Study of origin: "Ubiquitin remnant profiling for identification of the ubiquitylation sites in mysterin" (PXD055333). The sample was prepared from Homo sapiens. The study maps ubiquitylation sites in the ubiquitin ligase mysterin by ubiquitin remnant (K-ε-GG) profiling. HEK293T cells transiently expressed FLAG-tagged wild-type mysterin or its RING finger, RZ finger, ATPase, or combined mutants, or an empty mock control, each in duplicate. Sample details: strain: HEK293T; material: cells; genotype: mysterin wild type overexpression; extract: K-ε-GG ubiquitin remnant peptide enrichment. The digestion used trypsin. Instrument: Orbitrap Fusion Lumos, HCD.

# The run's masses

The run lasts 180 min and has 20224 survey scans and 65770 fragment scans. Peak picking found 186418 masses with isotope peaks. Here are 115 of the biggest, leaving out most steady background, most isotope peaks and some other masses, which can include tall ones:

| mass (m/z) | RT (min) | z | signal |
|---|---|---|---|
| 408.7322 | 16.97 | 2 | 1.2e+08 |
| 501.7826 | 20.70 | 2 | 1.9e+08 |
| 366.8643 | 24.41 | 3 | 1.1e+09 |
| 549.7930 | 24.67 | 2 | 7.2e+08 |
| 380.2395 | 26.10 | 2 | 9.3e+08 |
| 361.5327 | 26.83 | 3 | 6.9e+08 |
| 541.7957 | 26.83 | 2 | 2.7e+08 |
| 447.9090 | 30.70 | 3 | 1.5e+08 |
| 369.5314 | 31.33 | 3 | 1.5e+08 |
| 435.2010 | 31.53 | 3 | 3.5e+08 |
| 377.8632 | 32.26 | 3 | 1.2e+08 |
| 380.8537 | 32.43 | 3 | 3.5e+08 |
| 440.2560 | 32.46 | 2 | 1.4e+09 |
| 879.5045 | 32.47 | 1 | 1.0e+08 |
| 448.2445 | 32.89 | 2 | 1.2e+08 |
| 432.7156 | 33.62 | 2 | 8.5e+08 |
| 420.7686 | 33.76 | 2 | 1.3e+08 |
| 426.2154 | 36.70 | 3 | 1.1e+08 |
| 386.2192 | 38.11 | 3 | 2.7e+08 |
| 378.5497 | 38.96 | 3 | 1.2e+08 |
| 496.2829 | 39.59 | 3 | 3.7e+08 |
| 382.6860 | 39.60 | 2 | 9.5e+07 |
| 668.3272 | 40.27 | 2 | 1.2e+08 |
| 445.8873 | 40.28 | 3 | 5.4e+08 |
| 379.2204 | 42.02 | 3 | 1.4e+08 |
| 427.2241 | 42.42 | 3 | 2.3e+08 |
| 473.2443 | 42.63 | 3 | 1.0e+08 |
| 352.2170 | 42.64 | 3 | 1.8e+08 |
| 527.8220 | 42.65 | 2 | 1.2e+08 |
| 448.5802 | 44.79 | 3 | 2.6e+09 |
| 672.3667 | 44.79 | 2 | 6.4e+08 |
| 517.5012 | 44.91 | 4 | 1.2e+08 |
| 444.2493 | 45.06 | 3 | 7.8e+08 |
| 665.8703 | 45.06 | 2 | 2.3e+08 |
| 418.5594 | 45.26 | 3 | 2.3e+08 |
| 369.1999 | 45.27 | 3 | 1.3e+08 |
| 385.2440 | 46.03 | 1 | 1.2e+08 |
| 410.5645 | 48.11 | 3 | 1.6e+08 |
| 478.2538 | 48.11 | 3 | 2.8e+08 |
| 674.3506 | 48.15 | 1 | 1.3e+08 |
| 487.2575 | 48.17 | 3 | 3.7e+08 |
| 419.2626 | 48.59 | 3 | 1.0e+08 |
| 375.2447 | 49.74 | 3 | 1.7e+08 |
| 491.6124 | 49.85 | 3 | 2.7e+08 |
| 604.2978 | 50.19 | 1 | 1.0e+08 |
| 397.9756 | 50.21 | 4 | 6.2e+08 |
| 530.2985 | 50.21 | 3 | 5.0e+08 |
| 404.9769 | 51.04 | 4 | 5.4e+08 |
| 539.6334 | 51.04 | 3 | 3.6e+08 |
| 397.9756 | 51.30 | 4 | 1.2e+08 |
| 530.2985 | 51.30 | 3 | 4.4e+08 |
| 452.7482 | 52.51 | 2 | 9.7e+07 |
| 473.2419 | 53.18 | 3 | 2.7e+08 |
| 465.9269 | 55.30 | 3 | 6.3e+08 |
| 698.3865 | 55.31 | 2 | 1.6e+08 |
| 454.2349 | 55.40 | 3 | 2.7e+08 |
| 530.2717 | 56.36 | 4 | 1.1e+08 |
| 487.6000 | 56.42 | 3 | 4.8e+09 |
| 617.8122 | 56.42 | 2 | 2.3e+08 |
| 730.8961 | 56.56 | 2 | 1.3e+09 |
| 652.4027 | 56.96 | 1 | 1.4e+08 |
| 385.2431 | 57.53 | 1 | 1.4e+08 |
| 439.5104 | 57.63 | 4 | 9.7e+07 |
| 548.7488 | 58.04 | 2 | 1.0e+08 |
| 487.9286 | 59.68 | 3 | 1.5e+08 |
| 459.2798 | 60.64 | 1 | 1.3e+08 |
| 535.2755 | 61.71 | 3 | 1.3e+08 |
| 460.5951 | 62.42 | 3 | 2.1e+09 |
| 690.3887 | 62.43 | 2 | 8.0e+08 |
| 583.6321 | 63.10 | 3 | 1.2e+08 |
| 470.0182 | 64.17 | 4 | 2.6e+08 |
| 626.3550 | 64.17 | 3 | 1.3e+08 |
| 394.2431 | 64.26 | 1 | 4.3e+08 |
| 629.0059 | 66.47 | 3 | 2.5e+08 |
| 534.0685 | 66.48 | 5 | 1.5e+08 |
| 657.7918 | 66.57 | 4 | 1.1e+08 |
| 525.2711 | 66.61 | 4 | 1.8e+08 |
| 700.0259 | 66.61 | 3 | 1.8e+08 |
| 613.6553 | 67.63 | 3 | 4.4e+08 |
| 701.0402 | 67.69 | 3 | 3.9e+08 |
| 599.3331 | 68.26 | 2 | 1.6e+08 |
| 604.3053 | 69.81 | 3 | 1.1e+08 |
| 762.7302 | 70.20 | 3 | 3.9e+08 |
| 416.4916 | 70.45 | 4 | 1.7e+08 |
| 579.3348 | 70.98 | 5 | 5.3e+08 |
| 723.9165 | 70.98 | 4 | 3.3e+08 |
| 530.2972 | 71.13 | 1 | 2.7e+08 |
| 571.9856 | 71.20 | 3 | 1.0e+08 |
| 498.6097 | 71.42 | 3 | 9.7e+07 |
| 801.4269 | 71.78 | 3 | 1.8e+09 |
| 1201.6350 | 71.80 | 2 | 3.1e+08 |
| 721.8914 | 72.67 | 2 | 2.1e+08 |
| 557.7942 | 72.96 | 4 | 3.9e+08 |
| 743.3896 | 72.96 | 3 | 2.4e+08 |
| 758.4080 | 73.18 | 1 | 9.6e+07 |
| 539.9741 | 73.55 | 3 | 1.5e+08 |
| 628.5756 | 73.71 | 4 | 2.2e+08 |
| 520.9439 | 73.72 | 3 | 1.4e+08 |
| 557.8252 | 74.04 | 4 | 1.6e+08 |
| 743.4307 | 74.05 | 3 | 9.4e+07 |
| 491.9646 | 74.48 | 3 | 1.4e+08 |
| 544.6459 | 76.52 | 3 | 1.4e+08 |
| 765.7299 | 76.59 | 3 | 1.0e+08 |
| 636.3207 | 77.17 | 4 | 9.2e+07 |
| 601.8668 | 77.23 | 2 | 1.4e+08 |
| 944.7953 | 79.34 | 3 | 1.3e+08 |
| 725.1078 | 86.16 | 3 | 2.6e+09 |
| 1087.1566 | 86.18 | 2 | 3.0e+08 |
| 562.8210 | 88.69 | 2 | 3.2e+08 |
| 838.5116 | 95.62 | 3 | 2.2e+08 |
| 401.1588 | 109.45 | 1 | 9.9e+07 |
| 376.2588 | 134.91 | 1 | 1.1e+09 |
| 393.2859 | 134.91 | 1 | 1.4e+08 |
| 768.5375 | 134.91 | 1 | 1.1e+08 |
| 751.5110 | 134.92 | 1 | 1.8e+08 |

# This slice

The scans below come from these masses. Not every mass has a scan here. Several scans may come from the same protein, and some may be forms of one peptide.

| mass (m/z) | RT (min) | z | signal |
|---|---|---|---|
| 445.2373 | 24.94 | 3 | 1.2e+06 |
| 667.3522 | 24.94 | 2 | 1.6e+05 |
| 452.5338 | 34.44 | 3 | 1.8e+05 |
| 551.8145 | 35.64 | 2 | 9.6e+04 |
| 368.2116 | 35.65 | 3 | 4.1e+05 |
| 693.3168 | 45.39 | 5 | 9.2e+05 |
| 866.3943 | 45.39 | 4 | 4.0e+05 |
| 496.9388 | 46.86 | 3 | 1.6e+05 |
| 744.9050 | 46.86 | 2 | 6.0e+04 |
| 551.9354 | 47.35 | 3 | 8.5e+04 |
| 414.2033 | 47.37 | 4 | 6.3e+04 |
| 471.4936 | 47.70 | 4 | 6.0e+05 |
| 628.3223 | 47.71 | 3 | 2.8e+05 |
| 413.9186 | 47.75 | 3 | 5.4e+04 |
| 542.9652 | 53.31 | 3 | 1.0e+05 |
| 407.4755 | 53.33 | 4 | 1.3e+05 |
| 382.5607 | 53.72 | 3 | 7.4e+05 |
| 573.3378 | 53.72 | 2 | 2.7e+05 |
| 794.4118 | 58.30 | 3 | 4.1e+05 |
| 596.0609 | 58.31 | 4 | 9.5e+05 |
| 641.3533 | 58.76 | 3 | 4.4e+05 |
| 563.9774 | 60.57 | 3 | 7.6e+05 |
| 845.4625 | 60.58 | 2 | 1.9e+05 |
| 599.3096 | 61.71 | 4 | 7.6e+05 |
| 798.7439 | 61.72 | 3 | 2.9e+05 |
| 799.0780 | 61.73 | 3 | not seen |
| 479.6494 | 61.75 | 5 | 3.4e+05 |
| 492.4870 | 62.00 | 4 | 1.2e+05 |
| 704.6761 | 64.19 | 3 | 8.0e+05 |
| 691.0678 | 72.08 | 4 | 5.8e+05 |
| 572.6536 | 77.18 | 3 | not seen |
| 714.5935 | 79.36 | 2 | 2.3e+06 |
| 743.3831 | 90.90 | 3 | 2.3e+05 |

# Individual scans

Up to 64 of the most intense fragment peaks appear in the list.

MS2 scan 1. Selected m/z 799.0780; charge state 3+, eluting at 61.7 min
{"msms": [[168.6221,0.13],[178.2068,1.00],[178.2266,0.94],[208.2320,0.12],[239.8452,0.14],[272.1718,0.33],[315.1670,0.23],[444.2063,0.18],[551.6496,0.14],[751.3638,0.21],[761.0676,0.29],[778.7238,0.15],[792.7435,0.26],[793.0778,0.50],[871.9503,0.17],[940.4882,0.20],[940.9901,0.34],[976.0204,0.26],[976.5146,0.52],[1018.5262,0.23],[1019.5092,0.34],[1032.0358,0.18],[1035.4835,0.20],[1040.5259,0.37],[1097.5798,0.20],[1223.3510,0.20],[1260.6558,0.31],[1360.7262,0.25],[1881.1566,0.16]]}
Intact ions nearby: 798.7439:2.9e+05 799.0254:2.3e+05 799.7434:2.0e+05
Assignment: NSLEAHVFHVK(gg)GSLQEESLR selected as M+1
Estimated confidence: highly likely
Could also be: none
From: Heat shock 70 kDa protein 6 (HSPA6, P17066)
Labelled peaks: b(3) 315.17; b(4) 444.21; b(7) 751.36; parent-H2O+++ 792.74; parent-NH3+++ 793.08; y(14)++ 871.95; y(15)++ 940.49; y(15)++ 13C 940.99; y(16)++ 976.02; y(16)++ 13C 976.51; y(9) 1018.53; y(17)-NH3++ 1032.04; b(9) 1035.48; y(17)++ 1040.53; y(10) 1260.66

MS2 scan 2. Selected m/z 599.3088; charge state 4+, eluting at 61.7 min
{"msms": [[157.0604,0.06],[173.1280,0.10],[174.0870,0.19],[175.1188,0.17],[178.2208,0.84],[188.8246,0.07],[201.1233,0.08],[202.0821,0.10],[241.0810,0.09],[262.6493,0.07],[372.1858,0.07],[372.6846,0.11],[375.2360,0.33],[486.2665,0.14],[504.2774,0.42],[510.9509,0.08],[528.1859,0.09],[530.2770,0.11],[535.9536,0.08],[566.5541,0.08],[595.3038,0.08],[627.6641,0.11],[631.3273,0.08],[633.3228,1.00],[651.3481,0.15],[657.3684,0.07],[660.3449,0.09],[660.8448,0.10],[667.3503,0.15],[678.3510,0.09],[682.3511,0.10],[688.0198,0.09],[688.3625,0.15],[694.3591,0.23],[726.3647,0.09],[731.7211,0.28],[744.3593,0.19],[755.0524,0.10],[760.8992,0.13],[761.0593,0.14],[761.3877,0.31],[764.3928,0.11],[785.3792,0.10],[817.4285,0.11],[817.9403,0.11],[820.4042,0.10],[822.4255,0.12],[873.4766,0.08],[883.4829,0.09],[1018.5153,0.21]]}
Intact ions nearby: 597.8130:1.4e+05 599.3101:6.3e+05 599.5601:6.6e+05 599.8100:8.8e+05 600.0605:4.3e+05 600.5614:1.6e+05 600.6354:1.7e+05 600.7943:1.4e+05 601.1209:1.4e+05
Assignment: NSLEAHVFHVK(gg)GSLQEESLR
Estimated confidence: highly likely
Could also be: none
From: Heat shock 70 kDa protein 6 (HSPA6, P17066)
Labelled peaks: internal-SL-CO 173.13; a(2) 174.09; y(1) 175.12; internal-SL 201.12; b(2) 202.08; y(6)-H2O++ 372.19; y(6)-NH3++ 372.68; y(3) 375.24; y(4)-H2O 486.27; y(4) 504.28; y(5) 633.32; y(18)+++ 731.72; y(6)-NH3 744.36; y(6) 761.39; b(14)++ 817.43; y(13)++ 822.43; y(9) 1018.52

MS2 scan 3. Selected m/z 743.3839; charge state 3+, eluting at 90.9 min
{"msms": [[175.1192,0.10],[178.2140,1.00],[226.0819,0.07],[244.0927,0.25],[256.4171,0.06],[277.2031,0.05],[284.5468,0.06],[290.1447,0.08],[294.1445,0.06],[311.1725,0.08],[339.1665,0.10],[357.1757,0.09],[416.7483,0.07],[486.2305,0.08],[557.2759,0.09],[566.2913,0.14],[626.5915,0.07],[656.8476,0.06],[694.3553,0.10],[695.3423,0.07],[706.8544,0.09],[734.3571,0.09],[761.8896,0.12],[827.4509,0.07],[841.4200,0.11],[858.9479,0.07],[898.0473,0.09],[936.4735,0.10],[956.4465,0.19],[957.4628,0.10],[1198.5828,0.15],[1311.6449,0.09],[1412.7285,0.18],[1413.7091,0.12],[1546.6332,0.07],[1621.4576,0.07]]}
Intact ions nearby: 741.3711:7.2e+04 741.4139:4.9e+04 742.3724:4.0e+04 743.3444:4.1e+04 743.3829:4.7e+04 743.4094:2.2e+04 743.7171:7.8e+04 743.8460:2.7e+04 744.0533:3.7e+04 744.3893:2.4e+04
Assignment: ENIFAIQTLK(gg)DFQYIDR
Estimated confidence: almost certain
Could also be: none
From: Epsin-2 (EPN2, O95208)
Labelled peaks: y(1) 175.12; b(2)-H2O 226.08; b(2) 244.09; y(2) 290.14; b(3)-H2O 339.17; b(3) 357.18; b(4)-H2O 486.23; b(5)-H2O 557.28; y(4) 566.29; y(5) 694.36; y(10)++ 706.85; y(11)-H2O++ 761.89; y(6) 841.42; y(14)++ 936.47; y(7) 956.45; y(8) 1198.58; y(10) 1412.73

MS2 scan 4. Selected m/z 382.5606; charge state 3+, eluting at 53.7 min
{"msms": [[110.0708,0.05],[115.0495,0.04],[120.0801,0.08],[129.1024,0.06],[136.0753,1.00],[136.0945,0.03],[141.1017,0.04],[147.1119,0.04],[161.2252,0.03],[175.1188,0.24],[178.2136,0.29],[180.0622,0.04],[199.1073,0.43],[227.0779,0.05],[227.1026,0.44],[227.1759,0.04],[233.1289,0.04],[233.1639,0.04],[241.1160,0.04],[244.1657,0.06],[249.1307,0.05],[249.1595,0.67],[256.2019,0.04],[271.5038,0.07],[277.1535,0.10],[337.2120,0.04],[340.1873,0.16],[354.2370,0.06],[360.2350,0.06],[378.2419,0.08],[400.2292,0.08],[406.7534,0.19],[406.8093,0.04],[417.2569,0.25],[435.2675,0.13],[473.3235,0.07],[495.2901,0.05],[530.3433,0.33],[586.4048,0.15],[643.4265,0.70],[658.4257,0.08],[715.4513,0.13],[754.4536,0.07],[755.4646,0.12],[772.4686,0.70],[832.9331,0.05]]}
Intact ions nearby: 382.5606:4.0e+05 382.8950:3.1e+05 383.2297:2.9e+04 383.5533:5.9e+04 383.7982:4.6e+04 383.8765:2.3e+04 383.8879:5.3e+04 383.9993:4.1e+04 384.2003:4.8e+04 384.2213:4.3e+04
Assignment: IYPELLK(gg)R
Estimated confidence: almost certain
Could also be: none
From: Dynein axonemal assembly factor 5 (DNAAF5, Q86Y56)
Labelled peaks: imm Y 136.08; y(1) 175.12; internal-PE-CO 199.11; internal-PE 227.10; internal-LL 227.18; a(2) 249.16; b(2) 277.15; internal-PEL 340.19; y(2)-NH3 400.23; y(2) 417.26; y(6)++ 435.27; y(3) 530.34; y(4) 643.43; y(5)-H2O 754.45; y(5) 772.47

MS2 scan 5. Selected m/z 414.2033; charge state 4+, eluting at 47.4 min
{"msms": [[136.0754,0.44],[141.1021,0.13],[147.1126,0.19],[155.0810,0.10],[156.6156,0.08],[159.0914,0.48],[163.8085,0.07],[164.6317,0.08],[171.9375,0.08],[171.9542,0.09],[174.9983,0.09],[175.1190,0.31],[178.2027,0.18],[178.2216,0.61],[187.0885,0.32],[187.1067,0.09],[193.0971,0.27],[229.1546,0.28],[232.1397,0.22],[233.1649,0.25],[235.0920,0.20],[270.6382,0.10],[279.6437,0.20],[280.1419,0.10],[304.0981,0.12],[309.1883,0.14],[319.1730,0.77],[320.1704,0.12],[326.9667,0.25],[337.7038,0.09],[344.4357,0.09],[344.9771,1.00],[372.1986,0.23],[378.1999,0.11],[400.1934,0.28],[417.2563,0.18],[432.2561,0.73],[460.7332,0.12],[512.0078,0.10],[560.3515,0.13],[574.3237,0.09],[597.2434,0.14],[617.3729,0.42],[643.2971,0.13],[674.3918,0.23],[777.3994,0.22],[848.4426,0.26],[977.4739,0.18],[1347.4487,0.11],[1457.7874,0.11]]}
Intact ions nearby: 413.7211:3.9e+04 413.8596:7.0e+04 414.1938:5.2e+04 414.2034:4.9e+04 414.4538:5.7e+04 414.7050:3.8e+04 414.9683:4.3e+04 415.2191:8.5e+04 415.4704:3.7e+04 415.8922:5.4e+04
Assignment: RNEWGYAC(cam)SLK(gg)R
Estimated confidence: almost certain
Could also be: none
From: Kelch-like protein 26 (KLHL26, Q53HC5)
Labelled peaks: imm Y 136.08; imm W 159.09; y(1) 175.12; y(4)++ 309.19; a(3) 372.20; b(3) 400.19; y(2) 417.26; y(4) 617.37; b(5) 643.30; y(5) 777.40; y(6) 848.44

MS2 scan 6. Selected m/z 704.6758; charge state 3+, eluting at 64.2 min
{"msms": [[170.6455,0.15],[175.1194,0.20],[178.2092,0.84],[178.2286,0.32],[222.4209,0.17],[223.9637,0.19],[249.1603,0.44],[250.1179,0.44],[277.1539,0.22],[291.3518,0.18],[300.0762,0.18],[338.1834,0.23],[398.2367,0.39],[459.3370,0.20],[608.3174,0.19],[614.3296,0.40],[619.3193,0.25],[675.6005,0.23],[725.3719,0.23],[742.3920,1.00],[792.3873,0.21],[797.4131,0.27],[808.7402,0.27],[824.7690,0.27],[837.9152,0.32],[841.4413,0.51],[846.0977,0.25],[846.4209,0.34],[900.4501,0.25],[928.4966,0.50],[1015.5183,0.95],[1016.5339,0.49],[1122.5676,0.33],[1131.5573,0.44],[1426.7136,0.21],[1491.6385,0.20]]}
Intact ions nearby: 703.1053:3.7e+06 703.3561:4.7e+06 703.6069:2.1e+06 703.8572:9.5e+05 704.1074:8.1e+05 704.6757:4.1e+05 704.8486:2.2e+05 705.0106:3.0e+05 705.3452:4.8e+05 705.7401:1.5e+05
Assignment: GANAK(gg)SYYQSSVQYLYR
Estimated confidence: highly likely
Could also be: none
From: Dynein axonemal assembly factor 5 (DNAAF5, Q86Y56)
Labelled peaks: y(1) 175.12; y(2) 338.18; y(4) 614.33; y(5)-NH3 725.37; y(5) 742.39; y(7) 928.50; y(8) 1015.52

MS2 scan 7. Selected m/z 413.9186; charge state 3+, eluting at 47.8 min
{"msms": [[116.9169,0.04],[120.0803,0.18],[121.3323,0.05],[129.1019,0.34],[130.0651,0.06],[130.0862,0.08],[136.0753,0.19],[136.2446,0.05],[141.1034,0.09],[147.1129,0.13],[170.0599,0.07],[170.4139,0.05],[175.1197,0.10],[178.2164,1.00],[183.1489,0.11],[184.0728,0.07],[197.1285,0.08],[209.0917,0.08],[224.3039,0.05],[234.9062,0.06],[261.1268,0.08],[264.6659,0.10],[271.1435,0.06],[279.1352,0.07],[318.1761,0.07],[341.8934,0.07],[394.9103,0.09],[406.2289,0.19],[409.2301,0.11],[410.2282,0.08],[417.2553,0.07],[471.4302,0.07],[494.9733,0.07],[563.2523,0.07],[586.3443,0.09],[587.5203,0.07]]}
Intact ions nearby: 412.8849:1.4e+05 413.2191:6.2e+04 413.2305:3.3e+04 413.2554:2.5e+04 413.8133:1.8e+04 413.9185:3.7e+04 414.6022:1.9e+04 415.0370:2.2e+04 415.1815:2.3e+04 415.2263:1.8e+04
Assignment: unassigned

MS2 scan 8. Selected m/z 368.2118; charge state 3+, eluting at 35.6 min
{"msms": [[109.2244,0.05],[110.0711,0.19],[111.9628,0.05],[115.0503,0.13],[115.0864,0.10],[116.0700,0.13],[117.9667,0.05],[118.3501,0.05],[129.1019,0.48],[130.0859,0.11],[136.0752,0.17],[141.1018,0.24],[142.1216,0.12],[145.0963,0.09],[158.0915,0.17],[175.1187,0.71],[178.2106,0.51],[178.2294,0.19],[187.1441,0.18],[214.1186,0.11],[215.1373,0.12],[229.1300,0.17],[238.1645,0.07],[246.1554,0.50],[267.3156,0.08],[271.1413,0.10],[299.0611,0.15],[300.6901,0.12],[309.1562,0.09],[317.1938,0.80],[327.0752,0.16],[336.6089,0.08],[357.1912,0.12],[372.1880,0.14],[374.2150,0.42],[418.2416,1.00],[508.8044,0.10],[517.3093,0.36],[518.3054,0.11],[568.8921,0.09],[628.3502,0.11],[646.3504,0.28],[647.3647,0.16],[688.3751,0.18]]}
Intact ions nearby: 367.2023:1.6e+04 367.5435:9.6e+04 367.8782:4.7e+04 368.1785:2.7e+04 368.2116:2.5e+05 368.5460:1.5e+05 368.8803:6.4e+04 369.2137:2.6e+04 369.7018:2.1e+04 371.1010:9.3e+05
Assignment: LTK(gg)EVTAAR
Estimated confidence: almost certain
Could also be: none
From: Pre-mRNA-processing factor 19 (PRPF19, Q9UMS4)
Labelled peaks: y(1)-NH3 158.09; y(1) 175.12; a(2) 187.14; b(2) 215.14; y(2)-NH3 229.13; y(2) 246.16; y(3) 317.19; internal-K(gg)E 372.19; y(4) 418.24; y(5) 517.31; y(6) 646.35

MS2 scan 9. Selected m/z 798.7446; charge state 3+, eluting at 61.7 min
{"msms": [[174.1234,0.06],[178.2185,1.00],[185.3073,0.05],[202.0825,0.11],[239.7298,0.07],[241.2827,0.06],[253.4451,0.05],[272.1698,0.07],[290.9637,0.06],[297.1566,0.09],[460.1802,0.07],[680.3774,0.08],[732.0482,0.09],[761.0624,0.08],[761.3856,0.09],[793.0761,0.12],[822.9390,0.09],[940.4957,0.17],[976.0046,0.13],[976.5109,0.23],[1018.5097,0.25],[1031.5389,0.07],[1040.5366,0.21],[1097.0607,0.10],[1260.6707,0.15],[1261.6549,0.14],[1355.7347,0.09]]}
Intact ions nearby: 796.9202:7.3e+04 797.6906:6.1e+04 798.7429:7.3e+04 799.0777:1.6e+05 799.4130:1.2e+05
The same neutral mass as scan 2, in a different charge state and at about the same time. Recurring here: scan 2's b(2), y(6) and y(9).
Assignment: NSLEAHVFHVK(gg)GSLQEESLR
Estimated confidence: highly likely
Could also be: none
From: Heat shock 70 kDa protein 6 (HSPA6, P17066)
Labelled peaks: b(2) 202.08; b(3)-H2O 297.16; y(11)++ 680.38; y(6) 761.39; parent-NH3+++ 793.08; y(15)++ 940.50; y(16)++ 976.00; y(16)++ 13C 976.51; y(9) 1018.51; y(17)-H2O++ 1031.54; y(17)++ 1040.54; y(18)++ 1097.06; y(10) 1260.67

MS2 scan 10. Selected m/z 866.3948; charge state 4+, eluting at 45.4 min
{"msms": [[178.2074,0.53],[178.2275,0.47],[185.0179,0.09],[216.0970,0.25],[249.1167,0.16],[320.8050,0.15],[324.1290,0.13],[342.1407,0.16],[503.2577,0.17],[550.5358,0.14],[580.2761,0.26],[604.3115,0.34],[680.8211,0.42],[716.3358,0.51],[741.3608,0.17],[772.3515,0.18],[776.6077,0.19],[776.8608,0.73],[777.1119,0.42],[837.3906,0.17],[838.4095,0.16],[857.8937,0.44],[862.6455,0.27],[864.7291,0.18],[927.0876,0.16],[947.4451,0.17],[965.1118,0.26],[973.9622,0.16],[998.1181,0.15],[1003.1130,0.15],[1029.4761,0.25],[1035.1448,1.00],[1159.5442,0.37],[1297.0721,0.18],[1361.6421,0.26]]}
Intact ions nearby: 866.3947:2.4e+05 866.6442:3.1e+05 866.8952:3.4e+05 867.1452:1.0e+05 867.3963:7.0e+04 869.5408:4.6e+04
Assignment: GSSQPNLSTSHSEQEYGK(gg)AGGSPASYHGSTSPR
Estimated confidence: highly likely
Could also be: none
From: a variant or close relative of Epsin-2 (EPN2, O95208)
Labelled peaks: b(4)-H2O 342.14; y(11)++ 580.28; y(6) 604.31; y(14)++ 680.82; y(15)++ 716.34; y(7) 741.36; y(16)++ 837.39; y(26)+++ 927.09; y(18)++ 947.45; y(29)+++ 1035.14; y(11) 1159.54

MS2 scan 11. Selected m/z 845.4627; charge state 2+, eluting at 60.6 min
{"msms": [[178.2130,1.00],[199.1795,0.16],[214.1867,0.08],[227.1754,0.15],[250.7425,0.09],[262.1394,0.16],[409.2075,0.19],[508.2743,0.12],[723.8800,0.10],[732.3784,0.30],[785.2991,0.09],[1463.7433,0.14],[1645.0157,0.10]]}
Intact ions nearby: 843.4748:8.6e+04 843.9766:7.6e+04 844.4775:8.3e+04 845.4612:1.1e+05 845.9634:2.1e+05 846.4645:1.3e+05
Assignment: ILTGGADK(gg)NVVVFDK
Estimated confidence: highly likely
Could also be: none
From: Pre-mRNA-processing factor 19 (PRPF19, Q9UMS4)
Labelled peaks: a(2) 199.18; b(2) 227.18; y(2) 262.14; y(3) 409.21; y(4) 508.27; y(13)++ 732.38; y(13) 1463.74

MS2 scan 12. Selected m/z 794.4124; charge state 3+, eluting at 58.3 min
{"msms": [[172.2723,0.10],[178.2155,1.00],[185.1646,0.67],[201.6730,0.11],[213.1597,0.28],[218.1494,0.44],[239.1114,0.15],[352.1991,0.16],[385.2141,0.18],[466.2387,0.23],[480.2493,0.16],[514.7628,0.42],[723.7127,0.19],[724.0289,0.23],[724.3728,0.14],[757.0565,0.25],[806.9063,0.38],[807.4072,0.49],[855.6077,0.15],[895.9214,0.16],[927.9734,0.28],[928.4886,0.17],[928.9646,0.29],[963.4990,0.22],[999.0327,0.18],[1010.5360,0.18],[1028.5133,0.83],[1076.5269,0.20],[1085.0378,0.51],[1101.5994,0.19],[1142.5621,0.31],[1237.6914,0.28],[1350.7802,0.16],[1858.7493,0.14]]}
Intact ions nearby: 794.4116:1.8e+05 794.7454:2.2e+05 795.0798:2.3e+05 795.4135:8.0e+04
Assignment: LVGDAAK(gg)SQAALNPHNTVFDAK
Estimated confidence: highly likely
Could also be: none
From: Heat shock 70 kDa protein 6 (HSPA6, P17066) (or a close relative)
Labelled peaks: a(2) 185.16; b(2) 213.16; y(2) 218.15; b(4) 385.21; y(8)++ 466.24; y(4) 480.25; y(9)++ 514.76; y(15)++ 806.91; y(15)++ 13C 807.41; y(16)++ 927.97; y(17)++ 963.50; y(18)++ 999.03; y(9) 1028.51; y(20)-NH3++ 1076.53; y(20)++ 1085.04; y(10) 1142.56

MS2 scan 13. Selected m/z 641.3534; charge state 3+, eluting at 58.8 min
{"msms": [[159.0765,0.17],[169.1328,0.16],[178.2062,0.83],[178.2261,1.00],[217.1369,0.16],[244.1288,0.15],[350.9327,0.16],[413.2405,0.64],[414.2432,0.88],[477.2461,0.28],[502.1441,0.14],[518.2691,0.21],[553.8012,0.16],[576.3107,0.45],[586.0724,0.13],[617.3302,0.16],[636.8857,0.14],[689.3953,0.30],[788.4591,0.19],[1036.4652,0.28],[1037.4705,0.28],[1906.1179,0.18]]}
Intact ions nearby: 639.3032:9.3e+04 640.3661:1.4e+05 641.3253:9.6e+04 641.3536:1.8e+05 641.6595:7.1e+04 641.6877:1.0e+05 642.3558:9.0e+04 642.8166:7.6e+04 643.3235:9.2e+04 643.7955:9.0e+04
Assignment: LDK(gg)AQIHDVVLVGGSTR
Estimated confidence: highly likely
Could also be: none
From: Heat shock 70 kDa protein 6 (HSPA6, P17066)
Labelled peaks: y(5) 477.25; b(8)++ 518.27; y(6) 576.31; b(10)++ 617.33; y(7) 689.40; y(8) 788.46

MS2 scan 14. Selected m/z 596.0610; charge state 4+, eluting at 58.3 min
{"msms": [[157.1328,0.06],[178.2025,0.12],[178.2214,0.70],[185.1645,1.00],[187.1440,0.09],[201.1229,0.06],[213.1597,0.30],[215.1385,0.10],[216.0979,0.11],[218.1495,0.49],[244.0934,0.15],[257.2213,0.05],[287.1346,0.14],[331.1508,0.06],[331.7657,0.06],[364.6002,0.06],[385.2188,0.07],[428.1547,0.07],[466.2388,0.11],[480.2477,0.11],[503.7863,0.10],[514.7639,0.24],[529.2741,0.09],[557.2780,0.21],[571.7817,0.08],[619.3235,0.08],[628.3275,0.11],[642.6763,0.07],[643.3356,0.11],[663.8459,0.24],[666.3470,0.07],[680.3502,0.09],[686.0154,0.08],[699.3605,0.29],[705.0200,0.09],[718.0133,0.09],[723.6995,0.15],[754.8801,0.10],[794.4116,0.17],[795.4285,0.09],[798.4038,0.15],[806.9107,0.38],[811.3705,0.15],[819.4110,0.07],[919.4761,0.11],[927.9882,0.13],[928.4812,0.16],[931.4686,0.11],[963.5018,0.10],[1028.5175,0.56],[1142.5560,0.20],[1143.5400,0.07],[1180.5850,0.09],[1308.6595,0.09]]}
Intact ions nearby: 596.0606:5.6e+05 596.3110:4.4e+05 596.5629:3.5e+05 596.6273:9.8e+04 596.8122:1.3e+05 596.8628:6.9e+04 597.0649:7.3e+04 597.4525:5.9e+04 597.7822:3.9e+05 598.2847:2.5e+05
The same neutral mass as scan 12, in a different charge state and at about the same time. Recurring here: scan 12's y(4), y(8)++, y(9), y(9)++, y(10), y(15)++, y(16)++ and y(17)++.
Assignment: LVGDAAK(gg)SQAALNPHNTVFDAK
Estimated confidence: almost certain
Could also be: none
From: Heat shock 70 kDa protein 6 (HSPA6, P17066) (or a close relative)
Labelled peaks: a(2) 185.16; y(2)-NH3 201.12; b(2) 213.16; internal-SQ 216.10; y(2) 218.15; internal-GDA 244.09; internal-SQA 287.13; b(7)++ 385.22; y(8)++ 466.24; y(4) 480.25; y(9)++ 514.76; internal-AK(gg)SQ 529.27; y(10)++ 571.78; y(11)-H2O++ 619.32; y(11)++ 628.33; y(17)+++ 642.68; y(12)++ 663.85; y(18)+++ 666.35; y(6) 680.35; y(13)++ 699.36; y(20)+++ 723.70; y(14)-NH3++ 754.88; y(7) 794.41; y(15)-NH3++ 798.40; y(15)++ 806.91; y(16)-NH3++ 919.48; y(16)++ 927.99; y(8) 931.47; y(17)++ 963.50; y(9) 1028.52; y(10) 1142.56; y(12)-H2O 1308.66

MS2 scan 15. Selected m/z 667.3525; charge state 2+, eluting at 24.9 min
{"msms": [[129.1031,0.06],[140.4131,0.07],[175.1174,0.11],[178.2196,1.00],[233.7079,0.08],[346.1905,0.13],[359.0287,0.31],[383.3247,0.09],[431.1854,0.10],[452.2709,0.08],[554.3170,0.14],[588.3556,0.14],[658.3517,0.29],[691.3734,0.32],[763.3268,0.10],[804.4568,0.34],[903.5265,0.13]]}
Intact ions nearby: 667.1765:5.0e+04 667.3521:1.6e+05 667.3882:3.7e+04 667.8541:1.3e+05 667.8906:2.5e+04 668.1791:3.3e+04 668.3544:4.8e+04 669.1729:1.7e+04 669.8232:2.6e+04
Assignment: ETEAVIHK(gg)HR
Estimated confidence: almost certain
Could also be: none
From: Dynein axonemal assembly factor 5 (DNAAF5, Q86Y56)
Labelled peaks: y(1) 175.12; b(4) 431.19; y(6)++ 452.27; y(3) 554.32; parent-H2O++ 658.35; y(4) 691.37; y(5) 804.46; y(6) 903.53

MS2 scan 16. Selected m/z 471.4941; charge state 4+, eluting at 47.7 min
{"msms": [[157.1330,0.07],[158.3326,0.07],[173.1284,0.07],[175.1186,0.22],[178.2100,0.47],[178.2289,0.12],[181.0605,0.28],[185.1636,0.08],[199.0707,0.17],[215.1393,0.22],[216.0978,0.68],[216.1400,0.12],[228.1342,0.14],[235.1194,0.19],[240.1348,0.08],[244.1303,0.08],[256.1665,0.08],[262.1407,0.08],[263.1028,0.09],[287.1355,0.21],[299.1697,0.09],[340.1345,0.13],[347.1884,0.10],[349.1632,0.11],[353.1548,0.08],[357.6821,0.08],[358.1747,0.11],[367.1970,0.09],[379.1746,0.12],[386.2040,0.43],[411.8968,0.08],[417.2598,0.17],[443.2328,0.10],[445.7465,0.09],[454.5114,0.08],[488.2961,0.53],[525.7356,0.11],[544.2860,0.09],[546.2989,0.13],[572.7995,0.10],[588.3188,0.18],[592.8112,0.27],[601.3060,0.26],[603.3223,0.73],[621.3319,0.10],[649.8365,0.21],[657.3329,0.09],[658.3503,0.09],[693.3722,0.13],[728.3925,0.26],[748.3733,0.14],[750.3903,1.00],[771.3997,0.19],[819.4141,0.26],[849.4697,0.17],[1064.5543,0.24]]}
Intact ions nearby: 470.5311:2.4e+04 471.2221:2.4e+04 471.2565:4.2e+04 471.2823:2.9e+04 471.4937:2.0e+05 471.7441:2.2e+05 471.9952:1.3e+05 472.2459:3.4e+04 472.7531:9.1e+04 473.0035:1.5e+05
Assignment: SQAALNPHNTVFDAK(gg)R
Estimated confidence: almost certain
Could also be: none
From: Heat shock 70 kDa protein 6 (HSPA6, P17066) (or a close relative)
Labelled peaks: y(1) 175.12; b(2)-NH3 199.07; b(2) 216.10; internal-LN 228.13; internal-PH 235.12; internal-AAL 256.17; internal-FD 263.10; b(3) 287.14; internal-NPH 349.16; b(4) 358.17; y(2) 417.26; y(3) 488.30; y(9)++ 601.31; y(4) 603.32; y(10)++ 649.84; y(5) 750.39; b(8) 819.41; y(6) 849.47; y(8) 1064.55

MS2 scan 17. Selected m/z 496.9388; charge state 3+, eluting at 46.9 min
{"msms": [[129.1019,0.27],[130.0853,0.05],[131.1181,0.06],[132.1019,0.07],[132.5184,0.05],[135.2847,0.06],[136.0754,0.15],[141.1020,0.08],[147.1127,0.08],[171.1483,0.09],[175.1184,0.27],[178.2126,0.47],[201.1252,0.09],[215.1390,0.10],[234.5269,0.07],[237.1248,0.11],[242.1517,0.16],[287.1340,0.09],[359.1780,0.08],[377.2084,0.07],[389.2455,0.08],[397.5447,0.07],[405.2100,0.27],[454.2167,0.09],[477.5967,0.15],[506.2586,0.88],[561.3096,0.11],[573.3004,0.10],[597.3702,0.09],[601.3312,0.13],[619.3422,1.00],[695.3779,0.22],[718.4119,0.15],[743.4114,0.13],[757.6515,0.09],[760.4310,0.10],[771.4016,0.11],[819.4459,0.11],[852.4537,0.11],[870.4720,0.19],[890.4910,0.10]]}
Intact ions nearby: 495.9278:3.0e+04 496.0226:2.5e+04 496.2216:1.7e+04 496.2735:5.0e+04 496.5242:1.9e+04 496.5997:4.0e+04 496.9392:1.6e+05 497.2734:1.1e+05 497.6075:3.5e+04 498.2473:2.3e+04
Assignment: LQDK(gg)ATVLTTER
Estimated confidence: almost certain
Could also be: none
From: Pre-mRNA-processing factor 19 (PRPF19, Q9UMS4)
Labelled peaks: y(1) 175.12; internal-TV 201.13; internal-LT 215.14; b(2) 242.15; y(2)-NH3 287.13; y(3) 405.21; y(4) 506.26; y(5)-H2O 601.33; y(5) 619.34; y(6) 718.41; a(6) 743.41; b(6) 771.40; b(7)-H2O 852.45; b(7) 870.47; y(8) 890.49

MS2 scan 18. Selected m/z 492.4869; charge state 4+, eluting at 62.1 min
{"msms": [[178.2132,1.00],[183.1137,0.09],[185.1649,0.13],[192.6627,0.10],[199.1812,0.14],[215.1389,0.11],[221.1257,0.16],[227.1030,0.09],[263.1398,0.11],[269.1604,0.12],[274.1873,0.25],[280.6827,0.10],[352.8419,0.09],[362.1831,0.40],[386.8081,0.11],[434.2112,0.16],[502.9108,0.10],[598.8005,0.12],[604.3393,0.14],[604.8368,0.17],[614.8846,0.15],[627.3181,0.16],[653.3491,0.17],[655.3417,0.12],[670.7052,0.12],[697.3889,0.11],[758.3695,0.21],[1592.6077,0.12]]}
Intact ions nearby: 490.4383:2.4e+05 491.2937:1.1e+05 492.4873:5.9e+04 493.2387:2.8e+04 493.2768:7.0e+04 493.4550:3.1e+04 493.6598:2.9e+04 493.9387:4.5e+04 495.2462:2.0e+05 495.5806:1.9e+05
Assignment: MK(gg)QFAQDFVMHTDVR
Estimated confidence: about even
Could also be: none
From: Protein arginine N-methyltransferase 3 (PRMT3, O60678), if the peptide is right
Labelled peaks: y(2) 274.19; y(5) 627.32; y(6) 758.37

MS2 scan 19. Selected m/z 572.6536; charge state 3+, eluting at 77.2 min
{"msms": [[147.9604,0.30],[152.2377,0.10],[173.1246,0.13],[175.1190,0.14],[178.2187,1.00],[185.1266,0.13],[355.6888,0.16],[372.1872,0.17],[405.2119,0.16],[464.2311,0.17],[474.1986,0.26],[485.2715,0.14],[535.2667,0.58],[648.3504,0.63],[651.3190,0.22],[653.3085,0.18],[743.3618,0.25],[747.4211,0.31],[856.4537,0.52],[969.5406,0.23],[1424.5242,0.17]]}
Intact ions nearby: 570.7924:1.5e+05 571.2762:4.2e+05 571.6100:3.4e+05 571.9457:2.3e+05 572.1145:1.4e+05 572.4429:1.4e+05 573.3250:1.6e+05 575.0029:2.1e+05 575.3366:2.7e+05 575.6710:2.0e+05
Assignment: K(gg)TPSASGLLVLASAMR
Estimated confidence: highly likely
Could also be: none
From: Dynein axonemal assembly factor 5 (DNAAF5, Q86Y56)
Labelled peaks: y(1) 175.12; b(7)++ 372.19; y(4) 464.23; b(9)++ 485.27; y(5) 535.27; y(6) 648.35; b(7) 743.36; y(7) 747.42; b(8) 856.45; b(9) 969.54

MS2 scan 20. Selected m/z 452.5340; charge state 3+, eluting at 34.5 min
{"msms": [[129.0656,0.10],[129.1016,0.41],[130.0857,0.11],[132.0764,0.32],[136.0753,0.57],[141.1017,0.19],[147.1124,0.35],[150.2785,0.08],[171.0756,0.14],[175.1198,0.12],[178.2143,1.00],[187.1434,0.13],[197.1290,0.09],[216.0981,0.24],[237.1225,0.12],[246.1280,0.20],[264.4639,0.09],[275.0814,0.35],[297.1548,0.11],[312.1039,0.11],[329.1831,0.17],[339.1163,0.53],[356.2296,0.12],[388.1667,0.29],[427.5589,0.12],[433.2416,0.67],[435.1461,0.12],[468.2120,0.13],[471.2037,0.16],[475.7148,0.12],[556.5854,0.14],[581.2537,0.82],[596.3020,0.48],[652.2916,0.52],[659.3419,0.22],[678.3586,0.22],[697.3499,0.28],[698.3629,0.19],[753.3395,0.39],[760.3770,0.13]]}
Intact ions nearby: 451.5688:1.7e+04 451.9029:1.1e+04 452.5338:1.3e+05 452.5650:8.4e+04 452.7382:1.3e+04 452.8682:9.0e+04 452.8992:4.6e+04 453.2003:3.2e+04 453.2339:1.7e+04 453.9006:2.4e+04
Assignment: unidentified

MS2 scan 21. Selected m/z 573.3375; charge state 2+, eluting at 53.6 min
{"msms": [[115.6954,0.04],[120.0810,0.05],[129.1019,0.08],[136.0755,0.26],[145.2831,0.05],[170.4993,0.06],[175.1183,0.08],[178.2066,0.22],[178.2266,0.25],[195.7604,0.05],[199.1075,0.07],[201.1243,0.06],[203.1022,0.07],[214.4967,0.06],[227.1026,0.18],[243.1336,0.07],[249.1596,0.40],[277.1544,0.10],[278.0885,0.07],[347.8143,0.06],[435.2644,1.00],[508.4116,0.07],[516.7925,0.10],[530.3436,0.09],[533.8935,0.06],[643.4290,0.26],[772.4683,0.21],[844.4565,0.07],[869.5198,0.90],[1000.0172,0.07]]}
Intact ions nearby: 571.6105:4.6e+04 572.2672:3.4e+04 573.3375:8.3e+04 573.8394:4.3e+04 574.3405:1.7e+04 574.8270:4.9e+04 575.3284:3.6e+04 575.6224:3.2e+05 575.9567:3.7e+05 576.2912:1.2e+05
Same neutral mass as scan 4, in a different charge state and at about the same time. The peaks in common include that scan's b(2), y(1), y(3), y(4), y(5) and y(6)++.
Assignment: IYPELLK(gg)R
Estimated confidence: almost certain
Could also be: none
From: Dynein axonemal assembly factor 5 (DNAAF5, Q86Y56)
Labelled peaks: imm Y 136.08; y(1) 175.12; internal-PE-CO 199.11; internal-PE 227.10; internal-EL 243.13; a(2) 249.16; b(2) 277.15; y(6)++ 435.26; y(7)++ 516.79; y(3) 530.34; y(4) 643.43; y(5) 772.47; y(6) 869.52

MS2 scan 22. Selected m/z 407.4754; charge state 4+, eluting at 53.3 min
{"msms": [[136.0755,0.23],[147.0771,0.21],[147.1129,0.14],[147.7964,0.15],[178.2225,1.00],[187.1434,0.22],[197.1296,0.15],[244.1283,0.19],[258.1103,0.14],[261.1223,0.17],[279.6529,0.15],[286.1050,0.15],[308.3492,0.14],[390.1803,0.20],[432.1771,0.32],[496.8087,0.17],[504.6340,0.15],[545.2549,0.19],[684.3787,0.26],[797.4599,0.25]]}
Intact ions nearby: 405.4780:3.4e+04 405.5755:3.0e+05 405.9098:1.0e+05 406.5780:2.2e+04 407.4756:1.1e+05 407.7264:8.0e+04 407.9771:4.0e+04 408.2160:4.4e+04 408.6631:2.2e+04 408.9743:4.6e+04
Assignment: SSEQILATLK(gg)GHTK
Estimated confidence: highly likely
Could also be: none
From: Pre-mRNA-processing factor 19 (PRPF19, Q9UMS4)
Labelled peaks: a(2) 147.08; y(1) 147.11; b(3)-H2O 286.11; b(4) 432.18; b(5) 545.25; y(5) 684.38; y(6) 797.46

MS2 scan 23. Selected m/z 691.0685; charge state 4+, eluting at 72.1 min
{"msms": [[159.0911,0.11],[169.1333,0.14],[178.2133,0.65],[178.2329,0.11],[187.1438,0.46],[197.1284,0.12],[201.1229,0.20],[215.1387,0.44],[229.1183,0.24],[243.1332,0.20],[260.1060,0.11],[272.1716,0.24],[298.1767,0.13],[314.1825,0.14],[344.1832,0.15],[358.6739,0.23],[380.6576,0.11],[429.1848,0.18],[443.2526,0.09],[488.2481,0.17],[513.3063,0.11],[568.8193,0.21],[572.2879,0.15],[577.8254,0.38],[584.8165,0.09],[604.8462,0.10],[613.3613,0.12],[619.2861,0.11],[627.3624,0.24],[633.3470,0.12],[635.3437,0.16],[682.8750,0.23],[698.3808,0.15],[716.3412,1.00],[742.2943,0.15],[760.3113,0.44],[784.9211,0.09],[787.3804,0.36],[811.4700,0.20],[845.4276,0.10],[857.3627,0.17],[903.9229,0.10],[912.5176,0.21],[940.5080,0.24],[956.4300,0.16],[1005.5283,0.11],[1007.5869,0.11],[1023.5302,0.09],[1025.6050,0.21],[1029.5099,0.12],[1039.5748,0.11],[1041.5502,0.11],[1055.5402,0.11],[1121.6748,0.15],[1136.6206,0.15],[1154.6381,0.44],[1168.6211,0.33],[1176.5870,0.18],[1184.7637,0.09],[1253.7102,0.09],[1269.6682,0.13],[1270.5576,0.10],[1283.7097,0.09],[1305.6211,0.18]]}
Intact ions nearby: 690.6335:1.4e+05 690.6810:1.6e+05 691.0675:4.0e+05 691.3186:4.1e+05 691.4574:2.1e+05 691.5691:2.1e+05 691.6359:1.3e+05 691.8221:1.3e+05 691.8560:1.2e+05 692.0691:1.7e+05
Assignment: ALHC(cam)YDPVADQWEFK(gg)APMSEPR
Estimated confidence: almost certain
Could also be: none
From: Kelch-like protein 26 (KLHL26, Q53HC5)
Labelled peaks: imm W 159.09; y(2) 272.17; y(6)++ 358.67; b(6)++ 380.66; b(7)++ 429.18; y(4) 488.25; y(5) 619.29; y(6) 716.34; b(6)-H2O 742.29; b(6) 760.31; y(7) 787.38; b(7) 857.36; b(8) 956.43; y(8) 1029.51; y(9) 1176.59; b(11) 1270.56; y(10) 1305.62

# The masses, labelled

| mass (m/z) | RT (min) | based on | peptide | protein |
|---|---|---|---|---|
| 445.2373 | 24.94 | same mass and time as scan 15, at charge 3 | ETEAVIHK(gg)HR | DNAAF5 |
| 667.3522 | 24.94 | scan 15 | ETEAVIHK(gg)HR | DNAAF5 |
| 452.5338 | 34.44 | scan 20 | unknown | - |
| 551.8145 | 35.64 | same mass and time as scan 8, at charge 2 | LTK(gg)EVTAAR | PRPF19 |
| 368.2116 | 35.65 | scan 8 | LTK(gg)EVTAAR | PRPF19 |
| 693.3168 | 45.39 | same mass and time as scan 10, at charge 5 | GSSQPNLSTSHSEQEYGK(gg)AGGSPASYHGSTSPR | a variant or close relative of EPN2 |
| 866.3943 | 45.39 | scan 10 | GSSQPNLSTSHSEQEYGK(gg)AGGSPASYHGSTSPR | a variant or close relative of EPN2 |
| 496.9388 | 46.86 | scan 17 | LQDK(gg)ATVLTTER | PRPF19 |
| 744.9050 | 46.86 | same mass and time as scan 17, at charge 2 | LQDK(gg)ATVLTTER | PRPF19 |
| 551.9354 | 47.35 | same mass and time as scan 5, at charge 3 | RNEWGYAC(cam)SLK(gg)R | KLHL26 |
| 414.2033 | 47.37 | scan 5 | RNEWGYAC(cam)SLK(gg)R | KLHL26 |
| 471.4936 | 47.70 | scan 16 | SQAALNPHNTVFDAK(gg)R | HSPA6 (or a close relative) |
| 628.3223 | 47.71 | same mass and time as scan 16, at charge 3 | SQAALNPHNTVFDAK(gg)R | HSPA6 (or a close relative) |
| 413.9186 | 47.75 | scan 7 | unknown | - |
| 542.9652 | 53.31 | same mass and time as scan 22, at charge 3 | SSEQILATLK(gg)GHTK | PRPF19 |
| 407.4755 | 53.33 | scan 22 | SSEQILATLK(gg)GHTK | PRPF19 |
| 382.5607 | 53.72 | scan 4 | IYPELLK(gg)R | DNAAF5 |
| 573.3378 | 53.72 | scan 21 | IYPELLK(gg)R | DNAAF5 |
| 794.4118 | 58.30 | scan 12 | LVGDAAK(gg)SQAALNPHNTVFDAK | HSPA6 (or a close relative) |
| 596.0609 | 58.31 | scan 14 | LVGDAAK(gg)SQAALNPHNTVFDAK | HSPA6 (or a close relative) |
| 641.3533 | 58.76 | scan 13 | LDK(gg)AQIHDVVLVGGSTR | HSPA6 |
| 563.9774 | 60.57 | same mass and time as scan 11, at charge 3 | ILTGGADK(gg)NVVVFDK | PRPF19 |
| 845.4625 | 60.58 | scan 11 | ILTGGADK(gg)NVVVFDK | PRPF19 |
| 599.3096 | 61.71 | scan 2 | NSLEAHVFHVK(gg)GSLQEESLR | HSPA6 |
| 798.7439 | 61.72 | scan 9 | NSLEAHVFHVK(gg)GSLQEESLR | HSPA6 |
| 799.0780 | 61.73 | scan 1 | NSLEAHVFHVK(gg)GSLQEESLR selected as M+1 | HSPA6 |
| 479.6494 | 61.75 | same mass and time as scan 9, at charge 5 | NSLEAHVFHVK(gg)GSLQEESLR | HSPA6 |
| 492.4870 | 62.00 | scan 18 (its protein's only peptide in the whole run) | MK(gg)QFAQDFVMHTDVR (uncertain) | PRMT3, if the peptide is right (rests on one peptide) |
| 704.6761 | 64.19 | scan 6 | GANAK(gg)SYYQSSVQYLYR | DNAAF5 |
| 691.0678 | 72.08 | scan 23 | ALHC(cam)YDPVADQWEFK(gg)APMSEPR | KLHL26 |
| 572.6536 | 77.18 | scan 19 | K(gg)TPSASGLLVLASAMR | DNAAF5 |
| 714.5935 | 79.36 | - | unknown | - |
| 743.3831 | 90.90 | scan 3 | ENIFAIQTLK(gg)DFQYIDR | EPN2 |

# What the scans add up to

- Scans 1, 2, 9, 12, 13, 14 and 16: 4 peptides of Heat shock 70 kDa protein 6 (HSPA6, P17066). These scans cover residues 52-74, 328-344 and 542-561 of its 643 residues. 2 of the peptides could also come from a close relative.
- Scans 3 and 10: 2 peptides of Epsin-2 (EPN2, O95208) or of its close relatives.
- Scans 4, 6, 15, 19 and 21: 4 peptides of Dynein axonemal assembly factor 5 (DNAAF5, Q86Y56). These scans cover residues 446-461, 744-751, 776-792 and 827-836 of its 855 residues.
- Scans 5 and 23: 2 peptides of Kelch-like protein 26 (KLHL26, Q53HC5). These scans cover residues 437-448 and 477-498 of its 615 residues.
- Scans 8, 11, 17 and 22: 4 peptides of Pre-mRNA-processing factor 19 (PRPF19, Q9UMS4). These scans cover residues 120-128, 176-187 and 237-265 of its 504 residues.